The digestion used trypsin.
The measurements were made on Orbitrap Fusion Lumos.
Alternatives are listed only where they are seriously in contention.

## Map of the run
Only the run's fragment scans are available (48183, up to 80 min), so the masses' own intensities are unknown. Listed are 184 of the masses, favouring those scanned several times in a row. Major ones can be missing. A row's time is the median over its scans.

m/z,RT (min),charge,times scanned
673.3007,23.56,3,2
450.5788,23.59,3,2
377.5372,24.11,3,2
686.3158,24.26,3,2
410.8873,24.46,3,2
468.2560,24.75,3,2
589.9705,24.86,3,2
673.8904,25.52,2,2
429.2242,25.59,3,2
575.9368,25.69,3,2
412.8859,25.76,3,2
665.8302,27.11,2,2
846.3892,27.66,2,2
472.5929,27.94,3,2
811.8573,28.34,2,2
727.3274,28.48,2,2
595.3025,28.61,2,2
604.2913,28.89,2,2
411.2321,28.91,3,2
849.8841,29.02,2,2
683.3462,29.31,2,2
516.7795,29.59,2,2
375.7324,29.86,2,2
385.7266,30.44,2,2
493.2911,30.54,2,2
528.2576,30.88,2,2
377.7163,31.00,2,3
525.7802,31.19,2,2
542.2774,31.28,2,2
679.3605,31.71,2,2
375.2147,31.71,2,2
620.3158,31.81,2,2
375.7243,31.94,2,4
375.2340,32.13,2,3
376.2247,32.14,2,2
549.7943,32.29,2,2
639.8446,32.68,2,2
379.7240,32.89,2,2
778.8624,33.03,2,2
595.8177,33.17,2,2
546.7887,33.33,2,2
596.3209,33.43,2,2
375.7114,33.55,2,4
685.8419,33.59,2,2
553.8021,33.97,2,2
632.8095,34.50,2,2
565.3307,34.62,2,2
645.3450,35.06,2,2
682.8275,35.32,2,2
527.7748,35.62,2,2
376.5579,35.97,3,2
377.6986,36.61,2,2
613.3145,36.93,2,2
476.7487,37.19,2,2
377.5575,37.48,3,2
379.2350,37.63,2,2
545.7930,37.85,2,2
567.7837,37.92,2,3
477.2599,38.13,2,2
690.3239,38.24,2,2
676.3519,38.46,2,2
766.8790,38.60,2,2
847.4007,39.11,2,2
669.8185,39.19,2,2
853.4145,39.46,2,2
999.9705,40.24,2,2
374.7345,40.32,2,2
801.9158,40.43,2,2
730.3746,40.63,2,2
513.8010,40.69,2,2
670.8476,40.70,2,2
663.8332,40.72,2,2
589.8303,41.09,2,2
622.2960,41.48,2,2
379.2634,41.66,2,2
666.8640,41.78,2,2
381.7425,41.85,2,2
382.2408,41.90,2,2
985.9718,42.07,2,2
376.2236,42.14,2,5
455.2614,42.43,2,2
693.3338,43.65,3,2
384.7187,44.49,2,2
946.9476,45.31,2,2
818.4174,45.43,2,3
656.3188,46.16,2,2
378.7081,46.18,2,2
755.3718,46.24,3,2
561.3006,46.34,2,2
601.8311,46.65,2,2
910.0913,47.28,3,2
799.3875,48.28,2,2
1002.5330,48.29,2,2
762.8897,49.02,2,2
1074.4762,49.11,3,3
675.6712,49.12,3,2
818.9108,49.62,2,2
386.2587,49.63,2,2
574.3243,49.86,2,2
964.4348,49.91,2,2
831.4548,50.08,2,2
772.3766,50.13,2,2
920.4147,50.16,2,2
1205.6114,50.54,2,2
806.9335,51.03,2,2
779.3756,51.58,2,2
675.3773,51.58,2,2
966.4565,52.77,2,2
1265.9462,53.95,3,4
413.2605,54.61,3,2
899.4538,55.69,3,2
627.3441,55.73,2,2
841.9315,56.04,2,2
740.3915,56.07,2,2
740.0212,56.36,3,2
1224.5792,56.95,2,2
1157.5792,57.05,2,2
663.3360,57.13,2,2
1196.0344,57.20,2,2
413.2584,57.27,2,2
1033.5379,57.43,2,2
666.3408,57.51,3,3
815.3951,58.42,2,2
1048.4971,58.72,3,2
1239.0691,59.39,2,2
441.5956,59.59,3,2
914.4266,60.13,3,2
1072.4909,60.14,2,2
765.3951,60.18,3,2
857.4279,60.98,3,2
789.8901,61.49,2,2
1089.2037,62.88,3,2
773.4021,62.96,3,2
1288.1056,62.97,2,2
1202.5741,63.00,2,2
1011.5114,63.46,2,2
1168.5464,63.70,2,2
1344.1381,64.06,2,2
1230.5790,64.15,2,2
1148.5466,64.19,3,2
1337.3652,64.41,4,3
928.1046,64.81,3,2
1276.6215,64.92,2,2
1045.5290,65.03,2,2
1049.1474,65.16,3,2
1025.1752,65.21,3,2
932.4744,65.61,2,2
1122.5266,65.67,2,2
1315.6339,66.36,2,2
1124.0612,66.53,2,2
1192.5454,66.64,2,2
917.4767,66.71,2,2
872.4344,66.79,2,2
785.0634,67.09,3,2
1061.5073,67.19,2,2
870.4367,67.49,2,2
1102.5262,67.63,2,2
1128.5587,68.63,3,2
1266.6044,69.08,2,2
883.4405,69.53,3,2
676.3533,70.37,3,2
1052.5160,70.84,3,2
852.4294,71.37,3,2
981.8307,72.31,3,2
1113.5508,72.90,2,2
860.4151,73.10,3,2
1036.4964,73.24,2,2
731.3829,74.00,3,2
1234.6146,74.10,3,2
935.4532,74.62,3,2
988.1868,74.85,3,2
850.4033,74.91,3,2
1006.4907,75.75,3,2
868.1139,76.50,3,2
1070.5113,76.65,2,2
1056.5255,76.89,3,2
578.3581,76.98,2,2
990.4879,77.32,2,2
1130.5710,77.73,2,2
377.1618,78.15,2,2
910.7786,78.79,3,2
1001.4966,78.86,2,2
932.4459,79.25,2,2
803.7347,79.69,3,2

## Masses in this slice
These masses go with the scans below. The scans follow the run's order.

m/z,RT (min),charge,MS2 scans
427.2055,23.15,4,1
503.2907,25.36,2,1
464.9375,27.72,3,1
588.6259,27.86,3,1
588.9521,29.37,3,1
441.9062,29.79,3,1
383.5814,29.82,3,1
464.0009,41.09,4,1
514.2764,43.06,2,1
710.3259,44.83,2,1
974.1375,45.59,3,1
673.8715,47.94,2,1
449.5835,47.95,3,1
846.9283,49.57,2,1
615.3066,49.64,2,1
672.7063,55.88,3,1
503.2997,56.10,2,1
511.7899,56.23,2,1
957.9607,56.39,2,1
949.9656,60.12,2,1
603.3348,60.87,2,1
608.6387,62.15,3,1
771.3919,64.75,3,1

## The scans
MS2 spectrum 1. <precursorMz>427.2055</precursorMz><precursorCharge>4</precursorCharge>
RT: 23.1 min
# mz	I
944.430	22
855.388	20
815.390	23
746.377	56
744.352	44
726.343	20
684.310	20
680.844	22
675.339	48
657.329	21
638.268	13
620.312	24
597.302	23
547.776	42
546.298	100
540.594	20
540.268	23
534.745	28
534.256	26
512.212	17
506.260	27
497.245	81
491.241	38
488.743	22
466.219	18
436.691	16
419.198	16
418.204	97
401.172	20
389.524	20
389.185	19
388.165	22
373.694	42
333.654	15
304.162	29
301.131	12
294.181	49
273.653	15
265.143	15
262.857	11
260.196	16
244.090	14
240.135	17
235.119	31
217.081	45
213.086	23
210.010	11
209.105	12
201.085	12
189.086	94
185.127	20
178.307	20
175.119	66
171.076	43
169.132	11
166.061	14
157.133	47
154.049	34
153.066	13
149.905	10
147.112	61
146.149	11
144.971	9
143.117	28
Top candidate: SEEN[Deamidated]RITEAEKNER
Chance of being right: 0.95
What each peak is: {"y4": 546.298, "y3": 418.204, "a2": 189.086, "y12 3+": 497.245, "y1": 175.119, "y6": 746.377, "y5": 675.339, "b2": 217.081, "y6 2+": 373.694, "y2": 304.162, "y8 2+": 488.743, "y11 2+": 680.844, "y5-H2O": 657.329, "y4 2+": 273.653, "y4-NH3 2+": 265.143, "int. NE": 244.090, "int. EA": 201.085}

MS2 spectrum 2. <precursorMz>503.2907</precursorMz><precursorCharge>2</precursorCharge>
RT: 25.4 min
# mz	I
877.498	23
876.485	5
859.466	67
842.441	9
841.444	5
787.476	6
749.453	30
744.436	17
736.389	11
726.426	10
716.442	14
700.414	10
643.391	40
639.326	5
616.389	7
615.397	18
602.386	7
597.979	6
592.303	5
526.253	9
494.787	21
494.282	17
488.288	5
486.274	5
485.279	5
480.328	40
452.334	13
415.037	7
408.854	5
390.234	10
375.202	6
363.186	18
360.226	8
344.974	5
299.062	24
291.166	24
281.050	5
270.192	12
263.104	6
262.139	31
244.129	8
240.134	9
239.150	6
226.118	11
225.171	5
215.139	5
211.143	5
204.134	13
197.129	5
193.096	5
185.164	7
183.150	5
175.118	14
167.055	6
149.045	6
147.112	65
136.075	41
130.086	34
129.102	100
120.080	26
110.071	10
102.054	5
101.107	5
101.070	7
Top candidate: RLPIYTDK
Chance of being right: 0.99
What each peak is: {"y1-H2O": 129.102, "b7": 859.466, "y1": 147.112, "immonium Y": 136.075, "b4": 480.328, "b5": 643.391, "y1-NH3": 130.086, "y2": 262.139, "a5": 615.397, "y3": 363.186, "b6": 744.436, "precursor-H2O 2+": 494.282, "a6": 716.442, "a4": 452.334, "b2": 270.192, "y6": 736.389, "b6-H2O": 726.426, "y4": 526.253, "b7-NH3": 842.441, "y2-H2O": 244.129, "int. LP-CO": 183.150, "int. LP": 211.143, "immonium K": 101.107}

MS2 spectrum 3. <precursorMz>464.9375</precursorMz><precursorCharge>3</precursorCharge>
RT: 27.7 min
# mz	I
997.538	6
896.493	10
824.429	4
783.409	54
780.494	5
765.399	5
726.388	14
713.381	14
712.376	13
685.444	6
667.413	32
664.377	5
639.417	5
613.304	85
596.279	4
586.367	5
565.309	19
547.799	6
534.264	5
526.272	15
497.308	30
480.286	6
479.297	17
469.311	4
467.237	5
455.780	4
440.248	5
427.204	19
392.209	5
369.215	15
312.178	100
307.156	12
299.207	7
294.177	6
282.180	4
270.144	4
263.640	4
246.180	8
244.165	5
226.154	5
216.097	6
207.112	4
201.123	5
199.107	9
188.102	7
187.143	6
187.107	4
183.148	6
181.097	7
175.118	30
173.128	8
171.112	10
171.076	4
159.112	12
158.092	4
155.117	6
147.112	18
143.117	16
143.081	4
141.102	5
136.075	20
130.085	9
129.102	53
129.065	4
Top candidate: KVAPTIGISVDHR
Chance of being right: 0.99
What each peak is: {"y2": 312.178, "y5": 613.304, "y7": 783.409, "b7": 667.413, "b5": 497.308, "y1": 175.118, "y3": 427.204, "b5-H2O": 479.297, "int. VA-CO": 143.117, "y4": 526.272, "int. VAPT": 369.215, "y6": 726.388, "y5 2+": 307.156, "int. SV-CO": 159.112, "int. VA": 171.112, "y8": 896.493, "int. PT": 199.107, "int. IS-CO": 173.128, "b3": 299.207, "int. PT-H2O": 181.097, "y9": 997.538, "b5-NH3": 480.286, "y10 2+": 547.799, "a7": 639.417, "int. IS": 201.123, "b8": 780.494, "b3-H2O 2+": 141.102, "y7-H2O": 765.399, "y7 2+": 392.209, "y1-NH3": 158.092, "a5": 469.311, "b3-NH3": 282.180, "int. APT": 270.144, "y4 2+": 263.640, "int. SV": 187.107, "y5-NH3": 596.279}

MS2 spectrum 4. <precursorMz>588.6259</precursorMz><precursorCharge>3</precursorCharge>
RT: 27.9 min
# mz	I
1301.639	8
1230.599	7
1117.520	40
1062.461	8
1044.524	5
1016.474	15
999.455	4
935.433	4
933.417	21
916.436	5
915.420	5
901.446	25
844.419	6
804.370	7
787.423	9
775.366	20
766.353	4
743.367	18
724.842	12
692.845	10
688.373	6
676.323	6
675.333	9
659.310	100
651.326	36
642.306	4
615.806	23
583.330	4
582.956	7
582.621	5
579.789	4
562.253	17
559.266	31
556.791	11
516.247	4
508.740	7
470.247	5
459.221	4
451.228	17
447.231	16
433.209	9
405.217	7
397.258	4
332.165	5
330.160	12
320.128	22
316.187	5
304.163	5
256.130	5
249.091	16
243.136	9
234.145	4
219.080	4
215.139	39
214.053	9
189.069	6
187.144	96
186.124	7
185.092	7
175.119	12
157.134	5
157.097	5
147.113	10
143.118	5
Top candidate: TLTM[Oxidation]AITDGGKPDNTGR
Chance of being right: 0.99
What each peak is: {"y6": 659.310, "a2": 187.144, "y11": 1117.520, "b2": 215.139, "y13 2+": 651.326, "y11 2+": 559.266, "y9": 901.446, "y12 2+": 615.806, "int. TM[Oxidation]A": 320.128, "y15 2+": 775.366, "y15-CH4SO 2+": 743.367, "y5": 562.253, "y9 2+": 451.228, "y4": 447.231, "int. TM[Oxidation]": 249.091, "y10": 1016.474, "y14 2+": 724.842, "y1": 175.119, "y6 2+": 330.160, "y14-CH4SO 2+": 692.845, "int. LTM[Oxidation]A": 433.209, "y13": 1301.639, "y10 2+": 508.740, "precursor-H2O 3+ isotope": 582.956, "y12": 1230.599, "int. GK": 186.124, "y8": 844.419, "precursor-H2O 3+": 582.621, "b3": 316.187, "int. M[Oxidation]AI": 332.165, "b5-H2O": 516.247, "int. M[Oxidation]A": 219.080, "y10-NH3": 999.455}

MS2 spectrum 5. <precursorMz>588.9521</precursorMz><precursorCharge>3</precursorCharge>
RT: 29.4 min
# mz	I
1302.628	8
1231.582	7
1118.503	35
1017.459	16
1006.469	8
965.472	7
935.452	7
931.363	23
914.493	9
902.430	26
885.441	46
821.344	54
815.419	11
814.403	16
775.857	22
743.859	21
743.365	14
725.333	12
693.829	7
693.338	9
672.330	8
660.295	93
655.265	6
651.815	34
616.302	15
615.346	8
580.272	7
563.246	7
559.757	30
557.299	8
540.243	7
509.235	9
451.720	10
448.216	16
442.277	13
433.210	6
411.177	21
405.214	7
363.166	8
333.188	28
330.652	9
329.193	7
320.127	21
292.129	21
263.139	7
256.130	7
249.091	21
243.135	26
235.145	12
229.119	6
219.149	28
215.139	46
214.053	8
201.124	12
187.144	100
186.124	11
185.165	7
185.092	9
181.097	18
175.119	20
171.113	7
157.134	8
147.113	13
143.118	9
Against scan 4, the neutral mass is about 0.98 Da heavier. Recurring here: that scan's b2 and y1. Moved by the same mass, divided by the ion's charge: that scan's y4 to 448.216, y6 to 660.295, y6 2+ to 330.652, y9 to 902.430, y9 2+ to 451.720.
Top candidate: TLTM[Oxidation]AITDGGKPDN[Deamidated]TGR
Chance of being right: 0.99
What each peak is: {"a2": 187.144, "y6": 660.295, "b2": 215.139, "y11": 1118.503, "y13 2+": 651.815, "y11 2+": 559.757, "y3": 333.188, "y9": 902.430, "y15 2+": 775.857, "int. TM[Oxidation]": 249.091, "int. TM[Oxidation]A": 320.127, "y15-CH4SO 2+": 743.859, "y1": 175.119, "y4": 448.216, "y10": 1017.459, "y12 2+": 616.302, "y14 2+": 725.333, "int. GK": 186.124, "y9 2+": 451.720, "y14-CH4SO 2+": 693.338, "y10 2+": 509.235, "y6 2+": 330.652, "y13": 1302.628, "y12": 1231.582, "y5": 563.246, "int. LTM[Oxidation]A": 433.210}

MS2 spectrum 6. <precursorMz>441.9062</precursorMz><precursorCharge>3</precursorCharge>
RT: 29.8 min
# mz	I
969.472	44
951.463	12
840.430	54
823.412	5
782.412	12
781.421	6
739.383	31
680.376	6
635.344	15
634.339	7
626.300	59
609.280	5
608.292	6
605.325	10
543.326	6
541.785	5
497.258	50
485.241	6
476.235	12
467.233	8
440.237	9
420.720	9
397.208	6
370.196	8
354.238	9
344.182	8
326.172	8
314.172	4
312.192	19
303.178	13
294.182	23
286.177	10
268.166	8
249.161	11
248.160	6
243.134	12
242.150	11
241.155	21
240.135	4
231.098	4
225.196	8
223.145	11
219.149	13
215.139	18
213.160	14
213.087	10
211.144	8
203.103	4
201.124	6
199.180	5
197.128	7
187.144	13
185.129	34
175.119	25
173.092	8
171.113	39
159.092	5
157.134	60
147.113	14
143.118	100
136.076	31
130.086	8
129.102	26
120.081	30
Top candidate: AVALETLEGHQR
Chance of being right: 0.99
What each peak is: {"a2": 143.118, "int. AL-CO": 157.134, "y5": 626.300, "y7": 840.430, "y4": 497.258, "y8": 969.472, "b2": 171.113, "int. AL": 185.129, "y6": 739.383, "y1": 175.119, "int. TL": 215.139, "int. TL-CO": 187.144, "y2": 303.178, "y8-H2O": 951.463, "int. LE": 243.134, "y8-H2O 2+": 476.235, "b3": 242.150, "int. ET-H2O": 213.087, "y7 2+": 420.720, "y3": 440.237, "y6 2+": 370.196, "int. LET-H2O": 326.172, "int. LET": 344.182, "int. TL-H2O": 197.128, "y5-H2O": 608.292, "y8 2+": 485.241, "y7-NH3": 823.412, "y5-NH3": 609.280, "y9 2+": 541.785, "int. ET": 231.098, "int. ALE": 314.172, "int. ET-CO": 203.103}

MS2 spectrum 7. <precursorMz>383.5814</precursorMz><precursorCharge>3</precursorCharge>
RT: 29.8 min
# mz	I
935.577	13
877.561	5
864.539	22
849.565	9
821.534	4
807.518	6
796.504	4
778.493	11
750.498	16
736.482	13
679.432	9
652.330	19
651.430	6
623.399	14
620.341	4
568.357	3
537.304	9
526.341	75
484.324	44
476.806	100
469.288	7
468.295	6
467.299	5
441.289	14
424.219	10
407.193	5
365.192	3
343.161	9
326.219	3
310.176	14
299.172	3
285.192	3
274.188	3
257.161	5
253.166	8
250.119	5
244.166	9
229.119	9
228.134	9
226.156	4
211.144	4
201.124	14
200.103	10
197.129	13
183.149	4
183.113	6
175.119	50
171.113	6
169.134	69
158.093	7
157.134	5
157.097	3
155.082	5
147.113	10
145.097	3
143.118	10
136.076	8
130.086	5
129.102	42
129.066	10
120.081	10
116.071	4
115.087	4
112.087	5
Top candidate: PVAGALRPIVR
Chance of being right: 0.99
What each peak is: {"y9 2+": 476.806, "y10 2+": 526.341, "a2": 169.134, "y1": 175.119, "y4": 484.324, "y8-NH3": 864.539, "y5-NH3": 623.399, "y8 2+": 441.289, "y9-NH3": 935.577, "y6-NH3": 736.482, "b2": 197.129, "int. VA-CO": 143.118, "int. AGA": 200.103, "int. AG": 129.066, "int. VAG": 228.134, "y1-NH3": 158.093, "int. VA": 171.113, "y9-NH3 2+": 468.295, "y7-NH3": 807.518, "y4-NH3": 467.299, "immonium R-NH3": 112.087, "y2-NH3": 257.161, "int. PI-CO": 183.149, "int. PI": 211.144, "y2": 274.188, "int. VAGA": 299.172}

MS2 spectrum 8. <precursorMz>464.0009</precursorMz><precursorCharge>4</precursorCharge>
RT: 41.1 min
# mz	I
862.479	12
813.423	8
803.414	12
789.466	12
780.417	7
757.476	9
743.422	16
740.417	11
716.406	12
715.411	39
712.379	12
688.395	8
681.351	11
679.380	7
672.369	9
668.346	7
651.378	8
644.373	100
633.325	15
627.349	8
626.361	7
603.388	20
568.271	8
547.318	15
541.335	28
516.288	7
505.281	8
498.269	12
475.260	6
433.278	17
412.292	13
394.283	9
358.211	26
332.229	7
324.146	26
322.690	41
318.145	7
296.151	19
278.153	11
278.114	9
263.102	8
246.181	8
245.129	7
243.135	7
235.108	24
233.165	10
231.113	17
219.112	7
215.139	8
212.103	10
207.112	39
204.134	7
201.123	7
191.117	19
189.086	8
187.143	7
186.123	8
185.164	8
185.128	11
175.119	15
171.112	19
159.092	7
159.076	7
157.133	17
Top candidate: GLKLEFDTSFAPNTGKK
Chance of being right: 0.99
What each peak is: {"y6": 644.373, "y6 2+": 322.690, "y7": 715.411, "int. SF-CO": 207.112, "b5": 541.335, "y7 2+": 358.211, "int. SF": 235.108, "b2": 171.112, "int. FA-CO": 191.117, "y4": 433.278, "y5": 547.318, "b4": 412.292, "int. PNTGK": 498.269, "y8": 862.479, "int. PN": 212.103, "b4-H2O": 394.283, "y6-NH3": 627.349, "b6": 688.395, "int. FD": 263.102, "int. GK": 186.123, "int. TS": 189.086, "int. LE-CO": 215.139, "y6-H2O": 626.361, "int. TG": 159.076, "y3": 332.229, "int. FA": 219.112, "int. LE": 243.135, "y9 2+": 475.260}

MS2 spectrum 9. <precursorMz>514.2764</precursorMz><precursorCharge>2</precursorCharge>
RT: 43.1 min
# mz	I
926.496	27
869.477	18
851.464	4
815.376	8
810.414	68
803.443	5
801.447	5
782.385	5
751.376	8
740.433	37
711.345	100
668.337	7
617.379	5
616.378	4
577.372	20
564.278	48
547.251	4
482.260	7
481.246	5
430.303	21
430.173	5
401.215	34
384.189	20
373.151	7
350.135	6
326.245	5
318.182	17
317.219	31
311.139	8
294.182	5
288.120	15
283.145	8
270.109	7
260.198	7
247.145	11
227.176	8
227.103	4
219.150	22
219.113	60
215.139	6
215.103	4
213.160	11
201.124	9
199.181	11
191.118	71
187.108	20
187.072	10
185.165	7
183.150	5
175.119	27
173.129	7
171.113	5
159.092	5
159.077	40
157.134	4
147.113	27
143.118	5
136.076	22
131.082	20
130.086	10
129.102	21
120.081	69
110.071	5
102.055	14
Top candidate: TGEYFIGLK
Chance of being right: 0.99
What each peak is: {"immonium F": 120.081, "b2": 159.077, "y6": 740.433, "y3": 317.219, "y8": 926.496, "y1": 147.113, "immonium Y": 136.076, "y4": 430.303, "y1-H2O": 129.102, "y5": 577.372, "a2": 131.082, "y7": 869.477, "int. FIG": 318.182, "b3": 288.120, "immonium E": 102.055, "int. GE": 187.072, "y1-NH3": 130.086, "int. YF-CO": 283.145, "int. YF": 311.139, "y2": 260.198, "b3-H2O": 270.109, "int. GEY": 350.135, "int. YFIG": 481.246, "int. IG-CO": 143.118, "int. IG": 171.113, "y7-H2O": 851.464}

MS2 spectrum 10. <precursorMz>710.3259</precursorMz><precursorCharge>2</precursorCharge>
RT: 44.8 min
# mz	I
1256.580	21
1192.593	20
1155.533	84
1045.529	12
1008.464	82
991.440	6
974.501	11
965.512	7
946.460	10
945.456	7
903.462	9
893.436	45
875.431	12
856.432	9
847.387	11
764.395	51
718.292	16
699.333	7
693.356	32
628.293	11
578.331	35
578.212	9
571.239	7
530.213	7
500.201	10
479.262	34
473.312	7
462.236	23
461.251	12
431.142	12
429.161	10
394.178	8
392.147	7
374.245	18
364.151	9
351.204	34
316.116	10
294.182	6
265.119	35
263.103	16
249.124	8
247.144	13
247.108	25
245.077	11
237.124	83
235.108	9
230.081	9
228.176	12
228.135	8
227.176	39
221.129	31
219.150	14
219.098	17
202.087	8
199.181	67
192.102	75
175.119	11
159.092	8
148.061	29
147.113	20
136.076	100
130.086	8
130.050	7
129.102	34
Top candidate: YTFDEADVQGFK
Chance of being right: 0.99
What each peak is: {"immonium Y": 136.076, "y10": 1155.533, "a2": 237.124, "y9": 1008.464, "y7": 764.395, "y8": 893.436, "y5": 578.331, "b2": 265.119, "y1-H2O": 129.102, "y4": 479.262, "y3": 351.204, "y6": 693.356, "int. TF-CO": 221.129, "b2-H2O": 247.108, "y4-NH3": 462.236, "y11": 1256.580, "y1": 147.113, "int. FD": 263.103, "y8-H2O": 875.431, "int. DEAD": 431.142, "y4-H2O": 461.251, "int. DE": 245.077, "int. DEA": 316.116, "int. FD-CO": 235.108, "int. TFD": 364.151, "y1-NH3": 130.086, "b3-H2O": 394.178, "int. VQ": 228.135, "int. TF": 249.124, "int. FDE": 392.147, "y2": 294.182, "y9-NH3": 991.440}

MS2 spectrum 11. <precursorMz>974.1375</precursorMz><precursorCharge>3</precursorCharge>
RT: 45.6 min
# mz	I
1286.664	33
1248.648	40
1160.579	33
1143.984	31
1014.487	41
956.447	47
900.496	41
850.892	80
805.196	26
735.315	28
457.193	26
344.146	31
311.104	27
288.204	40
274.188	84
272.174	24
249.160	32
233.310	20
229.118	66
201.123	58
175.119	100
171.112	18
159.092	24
Top candidate: unassigned

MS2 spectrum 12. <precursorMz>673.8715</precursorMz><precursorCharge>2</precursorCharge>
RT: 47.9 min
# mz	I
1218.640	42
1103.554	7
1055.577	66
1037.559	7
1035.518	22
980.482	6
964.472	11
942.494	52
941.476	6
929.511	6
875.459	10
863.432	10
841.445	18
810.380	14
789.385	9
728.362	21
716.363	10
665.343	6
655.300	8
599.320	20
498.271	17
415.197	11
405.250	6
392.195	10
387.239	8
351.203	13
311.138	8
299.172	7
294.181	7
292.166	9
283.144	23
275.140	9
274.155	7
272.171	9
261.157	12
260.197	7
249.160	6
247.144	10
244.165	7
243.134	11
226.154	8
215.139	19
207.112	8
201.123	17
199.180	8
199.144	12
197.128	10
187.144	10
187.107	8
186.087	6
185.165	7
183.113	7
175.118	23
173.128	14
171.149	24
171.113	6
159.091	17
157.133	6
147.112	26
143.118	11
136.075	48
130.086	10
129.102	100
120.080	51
Top candidate: KYLTLETFGFK
Chance of being right: 0.99
What each peak is: {"y1-H2O": 129.102, "y9": 1055.577, "y8": 942.494, "immonium F": 120.080, "immonium Y": 136.075, "y10": 1218.640, "y1": 147.112, "y6": 728.362, "y5": 599.320, "int. LT": 215.139, "y7": 841.445, "y4": 498.271, "y3": 351.203, "int. LE": 243.134, "y1-NH3": 130.086, "int. LT-H2O": 197.128, "int. LT-CO": 187.144, "b2": 292.166, "b2-NH3": 275.140, "b3-H2O": 387.239, "y9-H2O": 1037.559, "b2-H2O": 274.155, "y2": 294.181, "b3": 405.250}

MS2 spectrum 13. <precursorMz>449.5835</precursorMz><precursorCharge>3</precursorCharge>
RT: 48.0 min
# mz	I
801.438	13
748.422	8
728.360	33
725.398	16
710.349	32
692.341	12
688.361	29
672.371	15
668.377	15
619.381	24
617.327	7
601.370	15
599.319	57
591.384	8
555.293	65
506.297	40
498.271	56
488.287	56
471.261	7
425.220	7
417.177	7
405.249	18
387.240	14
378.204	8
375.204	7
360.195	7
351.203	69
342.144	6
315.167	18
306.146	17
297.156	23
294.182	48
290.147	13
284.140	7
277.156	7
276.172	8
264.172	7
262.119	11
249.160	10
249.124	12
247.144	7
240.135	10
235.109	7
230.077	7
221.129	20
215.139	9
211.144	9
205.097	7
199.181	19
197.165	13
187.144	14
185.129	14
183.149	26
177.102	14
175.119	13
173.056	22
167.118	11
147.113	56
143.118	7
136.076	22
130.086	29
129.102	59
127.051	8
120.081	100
The same neutral mass as scan 12, at another charge and at about the same time. Shared peaks include scan 12's b3, y1, y2, y3, y4, y5 and y6.
Top candidate: KYLTLETFGFK
Chance of being right: 0.99
What each peak is: {"immonium F": 120.081, "y3": 351.203, "y1-H2O": 129.102, "y5": 599.319, "y1": 147.113, "y4": 498.271, "b4-H2O": 488.287, "y2": 294.182, "b4": 506.297, "y6": 728.360, "y6-H2O": 710.349, "y1-NH3": 130.086, "b5": 619.381, "immonium Y": 136.076, "int. TF-CO": 221.129, "b3": 405.249, "int. TFG": 306.146, "b5-H2O": 601.370, "int. FG-CO": 177.102, "int. LT-CO": 187.144, "b3-H2O": 387.240, "int. TF": 249.124, "int. LT": 215.139, "a5": 591.384, "y2-H2O": 276.172, "int. YLT": 378.204, "b6": 748.422, "y2-NH3": 277.156, "a2": 264.172, "int. FG": 205.097, "int. YLT-H2O": 360.195}

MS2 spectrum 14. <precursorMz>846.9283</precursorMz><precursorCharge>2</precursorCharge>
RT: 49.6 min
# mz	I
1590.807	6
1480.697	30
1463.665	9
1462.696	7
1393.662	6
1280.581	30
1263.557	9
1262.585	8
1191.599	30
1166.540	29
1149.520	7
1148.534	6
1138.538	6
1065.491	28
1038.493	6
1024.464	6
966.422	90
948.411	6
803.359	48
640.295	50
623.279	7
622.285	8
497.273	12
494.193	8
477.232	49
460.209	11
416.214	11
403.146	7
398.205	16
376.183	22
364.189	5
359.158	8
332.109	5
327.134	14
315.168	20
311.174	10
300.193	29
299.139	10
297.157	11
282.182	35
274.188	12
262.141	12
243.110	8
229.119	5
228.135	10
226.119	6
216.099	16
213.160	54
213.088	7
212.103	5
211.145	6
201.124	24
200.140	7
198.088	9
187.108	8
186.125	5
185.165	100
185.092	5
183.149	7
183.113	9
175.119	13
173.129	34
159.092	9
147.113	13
Top candidate: LVSLNTVYYYTNDK
Chance of being right: 0.99
What each peak is: {"a2": 185.165, "y7": 966.422, "b2": 213.160, "y5": 640.295, "y4": 477.232, "y6": 803.359, "b3-H2O": 282.182, "int. SL-CO": 173.129, "y12": 1480.697, "y10": 1280.581, "y9": 1166.540, "b3": 300.193, "y8": 1065.491, "int. SL": 201.124, "y3": 376.183, "int. SLN": 315.168, "int. NT": 216.099, "int. YY": 327.134, "y1": 147.113, "y2": 262.141, "int. SLN-H2O": 297.157, "int. SLNT": 416.214, "y4-NH3": 460.209, "int. LN": 228.135, "int. YY-CO": 299.139, "y10-NH3": 1263.557, "int. NT-H2O": 198.088, "int. SL-H2O": 183.113, "y12-NH3": 1463.665, "y5-H2O": 622.285, "int. YTND": 494.193, "int. VS": 187.108, "y3-NH3": 359.158, "y12-H2O": 1462.696, "int. LN-CO": 200.140, "y9-NH3": 1149.520, "y9-H2O": 1148.534, "y11": 1393.662, "y7-H2O": 948.411, "int. TVY": 364.189}

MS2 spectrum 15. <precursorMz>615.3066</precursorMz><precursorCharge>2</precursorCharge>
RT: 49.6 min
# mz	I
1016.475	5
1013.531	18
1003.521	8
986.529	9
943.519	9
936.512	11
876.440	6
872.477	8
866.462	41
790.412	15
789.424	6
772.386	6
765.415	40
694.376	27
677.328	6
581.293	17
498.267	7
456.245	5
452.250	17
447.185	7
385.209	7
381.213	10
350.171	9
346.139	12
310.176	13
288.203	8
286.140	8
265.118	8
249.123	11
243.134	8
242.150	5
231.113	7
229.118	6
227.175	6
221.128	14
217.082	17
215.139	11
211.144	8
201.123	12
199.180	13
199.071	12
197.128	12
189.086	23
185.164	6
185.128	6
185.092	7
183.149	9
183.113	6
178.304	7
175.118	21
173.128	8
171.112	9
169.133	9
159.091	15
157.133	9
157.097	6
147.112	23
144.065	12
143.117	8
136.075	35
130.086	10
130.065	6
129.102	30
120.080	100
Top candidate: DTFTALEAAYK
Chance of being right: 0.99
What each peak is: {"immonium F": 120.080, "y8": 866.462, "y7": 765.415, "immonium Y": 136.075, "y1-H2O": 129.102, "y6": 694.376, "y1": 147.112, "a2": 189.086, "y9": 1013.531, "y4": 452.250, "b2": 217.082, "y5": 581.293, "int. TF-CO": 221.128, "y2": 310.176, "b3-H2O": 346.139, "b2-H2O": 199.071, "int. TF": 249.123, "int. LE-CO": 215.139, "y1-NH3": 130.086, "y3": 381.213, "int. AL-CO": 157.133, "int. TFT": 350.171, "int. LE": 243.134, "b4-H2O": 447.185, "int. TF-H2O": 231.113, "int. ALEA": 385.209, "y9-H2O 2+": 498.267, "int. AL": 185.128}

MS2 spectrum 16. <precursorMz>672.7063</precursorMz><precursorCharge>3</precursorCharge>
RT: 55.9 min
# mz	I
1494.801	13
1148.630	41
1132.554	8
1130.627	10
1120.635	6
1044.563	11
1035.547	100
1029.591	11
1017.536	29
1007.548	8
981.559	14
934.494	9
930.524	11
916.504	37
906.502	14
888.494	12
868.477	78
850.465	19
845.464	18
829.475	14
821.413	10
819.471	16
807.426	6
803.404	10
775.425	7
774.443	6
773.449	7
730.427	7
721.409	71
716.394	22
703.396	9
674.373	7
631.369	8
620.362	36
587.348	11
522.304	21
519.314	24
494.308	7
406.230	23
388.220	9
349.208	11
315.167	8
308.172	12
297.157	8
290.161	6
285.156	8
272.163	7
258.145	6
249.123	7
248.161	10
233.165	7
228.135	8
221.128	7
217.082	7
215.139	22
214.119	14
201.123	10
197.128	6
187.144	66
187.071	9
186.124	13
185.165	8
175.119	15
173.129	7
Top candidate: no reliable match

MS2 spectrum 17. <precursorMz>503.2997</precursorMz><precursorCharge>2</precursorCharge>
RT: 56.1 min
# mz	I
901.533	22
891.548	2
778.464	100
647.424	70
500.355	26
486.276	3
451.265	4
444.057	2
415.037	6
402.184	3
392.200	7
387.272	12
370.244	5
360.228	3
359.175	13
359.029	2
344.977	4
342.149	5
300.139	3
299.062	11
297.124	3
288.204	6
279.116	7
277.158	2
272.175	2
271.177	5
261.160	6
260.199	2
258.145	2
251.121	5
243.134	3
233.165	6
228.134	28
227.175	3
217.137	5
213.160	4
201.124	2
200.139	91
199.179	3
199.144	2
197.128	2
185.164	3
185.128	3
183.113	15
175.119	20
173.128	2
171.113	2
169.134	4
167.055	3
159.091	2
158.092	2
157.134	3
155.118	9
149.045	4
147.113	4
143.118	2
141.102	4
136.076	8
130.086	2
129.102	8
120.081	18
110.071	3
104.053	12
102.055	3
Top candidate: NLMFLVLR
Chance of being right: 0.50
Runners-up: NLMFIVLR, 0.50
The I/L forms fit the peaks equally well.
What each peak is, assuming the first: {"y6": 778.464, "a2": 200.139, "y5": 647.424, "b2": 228.134, "y4": 500.355, "y1": 175.119, "immonium F": 120.081, "b3": 359.175, "immonium M": 104.053, "y3": 387.272, "int. LMF": 392.200, "int. MF": 279.116, "int. FL-CO": 233.165, "y2": 288.204, "int. FL": 261.160, "y2-NH3": 271.177, "int. MF-CO": 251.121, "y3-NH3": 370.244, "b3-NH3": 342.149, "int. LV": 213.160, "int. FLV": 360.228, "int. LV-CO": 185.164, "y7": 891.548, "y1-NH3": 158.092}

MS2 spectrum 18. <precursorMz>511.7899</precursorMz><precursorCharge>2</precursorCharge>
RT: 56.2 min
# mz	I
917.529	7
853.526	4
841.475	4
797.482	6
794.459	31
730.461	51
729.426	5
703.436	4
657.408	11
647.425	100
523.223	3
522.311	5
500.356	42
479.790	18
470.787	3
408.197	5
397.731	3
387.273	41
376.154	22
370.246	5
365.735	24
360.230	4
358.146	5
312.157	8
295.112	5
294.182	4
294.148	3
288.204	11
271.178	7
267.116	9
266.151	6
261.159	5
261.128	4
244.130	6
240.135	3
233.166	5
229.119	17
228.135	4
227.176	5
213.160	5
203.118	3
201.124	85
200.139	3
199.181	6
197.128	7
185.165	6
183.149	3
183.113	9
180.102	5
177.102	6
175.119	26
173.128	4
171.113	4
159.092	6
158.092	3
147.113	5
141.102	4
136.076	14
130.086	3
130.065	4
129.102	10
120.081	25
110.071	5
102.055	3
Top candidate: N[Deamidated]LM[Oxidation]FLVLR
Chance of being right: 0.50
Runners-up: N[Deamidated]LM[Oxidation]FIVLR, 0.50
The I/L forms fit the peaks equally well.
What each peak is, assuming the first: {"y5": 647.425, "a2": 201.124, "y6-CH4SO": 730.461, "y4": 500.356, "y3": 387.273, "y6": 794.459, "y1": 175.119, "immonium F": 120.081, "y6-CH4SO 2+": 365.735, "b3": 376.154, "precursor-CH4SO 2+": 479.790, "b2": 229.119, "y2": 288.204, "int. M[Oxidation]F-CO": 267.116, "b3-CH4SO": 312.157, "y2-NH3": 271.178, "int. LV-CO": 185.165, "b3-H2O": 358.146, "int. FL-CO": 233.166, "int. M[Oxidation]F": 295.112, "int. LM[Oxidation]F": 408.197, "y3-NH3": 370.246, "int. FL": 261.159, "int. LV": 213.160, "int. LM[Oxidation]": 261.128, "int. FLV": 360.230, "y1-NH3": 158.092, "b4": 523.223, "y6 2+": 397.731}

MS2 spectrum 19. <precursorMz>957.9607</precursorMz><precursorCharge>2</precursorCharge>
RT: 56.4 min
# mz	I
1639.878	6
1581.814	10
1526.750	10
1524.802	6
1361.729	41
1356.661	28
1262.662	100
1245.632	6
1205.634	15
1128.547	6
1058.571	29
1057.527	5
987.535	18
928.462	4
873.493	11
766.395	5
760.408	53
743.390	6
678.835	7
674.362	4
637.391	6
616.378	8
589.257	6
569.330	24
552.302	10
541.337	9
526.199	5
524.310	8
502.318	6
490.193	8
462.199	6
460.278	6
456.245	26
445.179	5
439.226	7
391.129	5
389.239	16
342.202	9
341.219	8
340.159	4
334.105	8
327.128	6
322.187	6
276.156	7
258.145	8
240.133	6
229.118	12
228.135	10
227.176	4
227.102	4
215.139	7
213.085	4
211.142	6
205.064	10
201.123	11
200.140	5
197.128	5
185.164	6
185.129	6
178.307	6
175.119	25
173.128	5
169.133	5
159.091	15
Top candidate: GM[Oxidation]EGYVGFANLPNQVFR
Chance of being right: 0.99
What each peak is: {"y11": 1262.662, "y6": 760.408, "y12": 1361.729, "y9": 1058.571, "y1": 175.119, "y8": 987.535, "y10": 1205.634, "y7": 873.493, "b2": 205.064, "int. NL": 228.135, "y14": 1581.814, "b5-CH4SO": 490.193, "b3": 334.105, "int. NLPN": 439.226, "y13": 1524.802, "b6-CH4SO": 589.257, "y11-NH3": 1245.632, "int. LP": 211.142, "b4-CH4SO": 327.128, "y2": 322.187, "b4": 391.129, "int. NL-CO": 200.140, "int. PNQ": 340.159}

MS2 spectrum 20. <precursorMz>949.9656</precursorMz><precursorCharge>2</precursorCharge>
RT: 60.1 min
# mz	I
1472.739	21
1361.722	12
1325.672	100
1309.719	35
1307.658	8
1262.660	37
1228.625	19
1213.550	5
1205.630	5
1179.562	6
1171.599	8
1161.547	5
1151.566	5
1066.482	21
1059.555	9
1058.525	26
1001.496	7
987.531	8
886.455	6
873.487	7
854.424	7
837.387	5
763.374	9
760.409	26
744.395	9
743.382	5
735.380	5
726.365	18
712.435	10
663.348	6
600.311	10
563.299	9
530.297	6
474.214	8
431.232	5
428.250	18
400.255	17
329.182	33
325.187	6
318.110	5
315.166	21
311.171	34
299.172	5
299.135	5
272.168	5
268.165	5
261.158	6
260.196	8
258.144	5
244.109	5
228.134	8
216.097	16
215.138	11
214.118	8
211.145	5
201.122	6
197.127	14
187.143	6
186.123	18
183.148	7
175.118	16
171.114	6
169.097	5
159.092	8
Relative to scan 19, the neutral mass is about 15.99 Da lighter. Shared peaks include scan 19's y1, y6, y7, y8, y10, y11 and y12. Moved by the same mass: scan 19's b3 to 318.110.
Top candidate: GMEGYVGFANLPNQVFR
Chance of being right: 0.99
What each peak is: {"y11": 1262.660, "y6": 760.409, "y1": 175.118, "y12": 1361.722, "y8": 987.531, "y7": 873.487, "y5": 663.348, "y6-NH3": 743.382, "b3": 318.110, "y10": 1205.630}

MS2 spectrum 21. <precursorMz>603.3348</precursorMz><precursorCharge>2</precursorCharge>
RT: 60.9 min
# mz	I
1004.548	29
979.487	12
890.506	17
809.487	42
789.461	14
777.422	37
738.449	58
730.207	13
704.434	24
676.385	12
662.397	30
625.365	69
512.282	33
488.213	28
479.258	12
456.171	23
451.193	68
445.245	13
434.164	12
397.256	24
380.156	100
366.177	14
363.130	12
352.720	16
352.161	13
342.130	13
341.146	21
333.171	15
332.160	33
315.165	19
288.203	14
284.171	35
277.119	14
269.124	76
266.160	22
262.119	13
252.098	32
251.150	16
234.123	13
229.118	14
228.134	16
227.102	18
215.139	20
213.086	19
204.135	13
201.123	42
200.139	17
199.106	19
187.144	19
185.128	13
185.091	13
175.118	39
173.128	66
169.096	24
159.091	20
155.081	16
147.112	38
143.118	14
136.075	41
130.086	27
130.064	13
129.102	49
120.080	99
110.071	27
Top candidate: SINLDGIFGLR at M+1
Chance of being right: 0.90
What each peak is: {"immonium F": 120.080, "a2": 173.128, "b2": 201.123, "y1": 175.118, "y7": 777.422, "y6": 662.397, "y9": 1004.548, "b3": 315.165, "y8": 890.506, "y2": 288.203}

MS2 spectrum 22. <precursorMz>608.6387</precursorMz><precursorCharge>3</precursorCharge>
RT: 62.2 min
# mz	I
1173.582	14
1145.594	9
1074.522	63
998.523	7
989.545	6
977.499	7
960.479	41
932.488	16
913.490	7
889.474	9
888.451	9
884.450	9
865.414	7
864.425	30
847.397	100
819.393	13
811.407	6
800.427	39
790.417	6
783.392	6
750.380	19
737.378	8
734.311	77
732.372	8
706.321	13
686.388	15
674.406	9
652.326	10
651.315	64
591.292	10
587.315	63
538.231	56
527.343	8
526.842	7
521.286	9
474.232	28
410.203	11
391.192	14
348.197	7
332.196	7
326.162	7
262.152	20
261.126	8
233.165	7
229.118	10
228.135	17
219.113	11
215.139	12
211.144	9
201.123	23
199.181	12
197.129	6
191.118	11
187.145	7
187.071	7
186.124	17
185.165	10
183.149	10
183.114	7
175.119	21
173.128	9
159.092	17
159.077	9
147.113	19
Top candidate: DAFRDEILNVLM[Oxidation]Q[Deamidated]SR
Chance of being right: 0.99
What each peak is: {"b7": 847.397, "b6": 734.311, "y5": 651.315, "y5-CH4SO": 587.315, "b9": 1074.522, "y4": 538.231, "b8": 960.479, "y7-CH4SO": 800.427, "y7": 864.425, "y4-CH4SO": 474.232, "y1": 175.119, "y2": 262.152, "y6": 750.380, "int. LN": 228.135, "a8": 932.488, "y6-CH4SO": 686.388, "b10": 1173.582, "y3": 391.192, "int. AF-CO": 191.118, "int. AF": 219.113, "a2": 159.077, "a10": 1145.594, "int. LM[Oxidation]": 261.126, "y6-H2O": 732.372, "y12-NH3 2+": 737.378, "y5 2+": 326.162, "y8": 977.499, "b2": 187.071}

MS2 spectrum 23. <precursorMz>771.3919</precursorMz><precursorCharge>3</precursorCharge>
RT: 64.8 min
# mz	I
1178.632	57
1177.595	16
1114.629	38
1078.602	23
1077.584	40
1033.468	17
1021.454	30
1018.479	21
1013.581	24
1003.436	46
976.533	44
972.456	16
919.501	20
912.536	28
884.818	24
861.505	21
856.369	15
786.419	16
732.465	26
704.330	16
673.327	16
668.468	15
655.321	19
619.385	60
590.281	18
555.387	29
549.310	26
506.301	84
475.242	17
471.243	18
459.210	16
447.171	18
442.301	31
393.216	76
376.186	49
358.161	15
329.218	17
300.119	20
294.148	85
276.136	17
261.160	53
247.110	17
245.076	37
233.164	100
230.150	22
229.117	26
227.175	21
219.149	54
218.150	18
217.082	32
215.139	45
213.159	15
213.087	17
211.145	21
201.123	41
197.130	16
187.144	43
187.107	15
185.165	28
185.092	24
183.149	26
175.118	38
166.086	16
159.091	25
Top candidate: IFDVDNSETITTDELLLVM[Oxidation]K
Chance of being right: 0.99
What each peak is: {"a2": 233.164, "y2": 294.148, "y4": 506.301, "y3": 393.216, "y5": 619.385, "y10": 1178.632, "b2": 261.160, "b3": 376.186, "b9-H2O": 1003.436, "int. TI": 215.139, "y8": 976.533, "int. TI-CO": 187.144, "y9": 1077.584, "y10-CH4SO": 1114.629, "int. DE": 245.076, "int. SE": 217.082, "y4-CH4SO": 442.301, "b9": 1021.454, "y5-CH4SO": 555.387, "int. LV-CO": 185.165, "y8-CH4SO": 912.536, "y6": 732.465, "y9-CH4SO": 1013.581, "y2-CH4SO": 230.150, "int. LL": 227.175, "y7": 861.505, "b5": 590.281, "int. DELL": 471.243, "int. TTDE": 447.171, "y3-CH4SO": 329.218, "int. VM[Oxidation]": 247.110, "y2-H2O": 276.136, "b6": 704.330, "int. TDEL": 459.210, "int. TI-H2O": 197.130, "int. LV": 213.159, "int. DEL": 358.161, "y6-CH4SO": 668.468}

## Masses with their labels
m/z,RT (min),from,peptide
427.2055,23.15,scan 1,SEEN[Deamidated]RITEAEKNER
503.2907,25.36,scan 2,RLPIYTDK
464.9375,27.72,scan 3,KVAPTIGISVDHR
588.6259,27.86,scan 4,TLTM[Oxidation]AITDGGKPDNTGR
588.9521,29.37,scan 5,TLTM[Oxidation]AITDGGKPDN[Deamidated]TGR
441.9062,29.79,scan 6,AVALETLEGHQR
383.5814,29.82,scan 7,PVAGALRPIVR
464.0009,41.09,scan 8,GLKLEFDTSFAPNTGKK
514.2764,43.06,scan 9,TGEYFIGLK
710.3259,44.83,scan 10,YTFDEADVQGFK
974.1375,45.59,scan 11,unassigned
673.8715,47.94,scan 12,KYLTLETFGFK
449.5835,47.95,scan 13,KYLTLETFGFK
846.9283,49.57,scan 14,LVSLNTVYYYTNDK
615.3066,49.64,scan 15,DTFTALEAAYK
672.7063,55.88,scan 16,unassigned
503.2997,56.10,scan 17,NLMFLVLR (I or L uncertain)
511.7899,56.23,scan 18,N[Deamidated]LM[Oxidation]FLVLR (I or L uncertain)
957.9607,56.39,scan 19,GM[Oxidation]EGYVGFANLPNQVFR
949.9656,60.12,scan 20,GMEGYVGFANLPNQVFR
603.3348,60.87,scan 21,SINLDGIFGLR at M+1
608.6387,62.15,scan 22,DAFRDEILNVLM[Oxidation]Q[Deamidated]SR
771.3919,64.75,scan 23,IFDVDNSETITTDELLLVM[Oxidation]K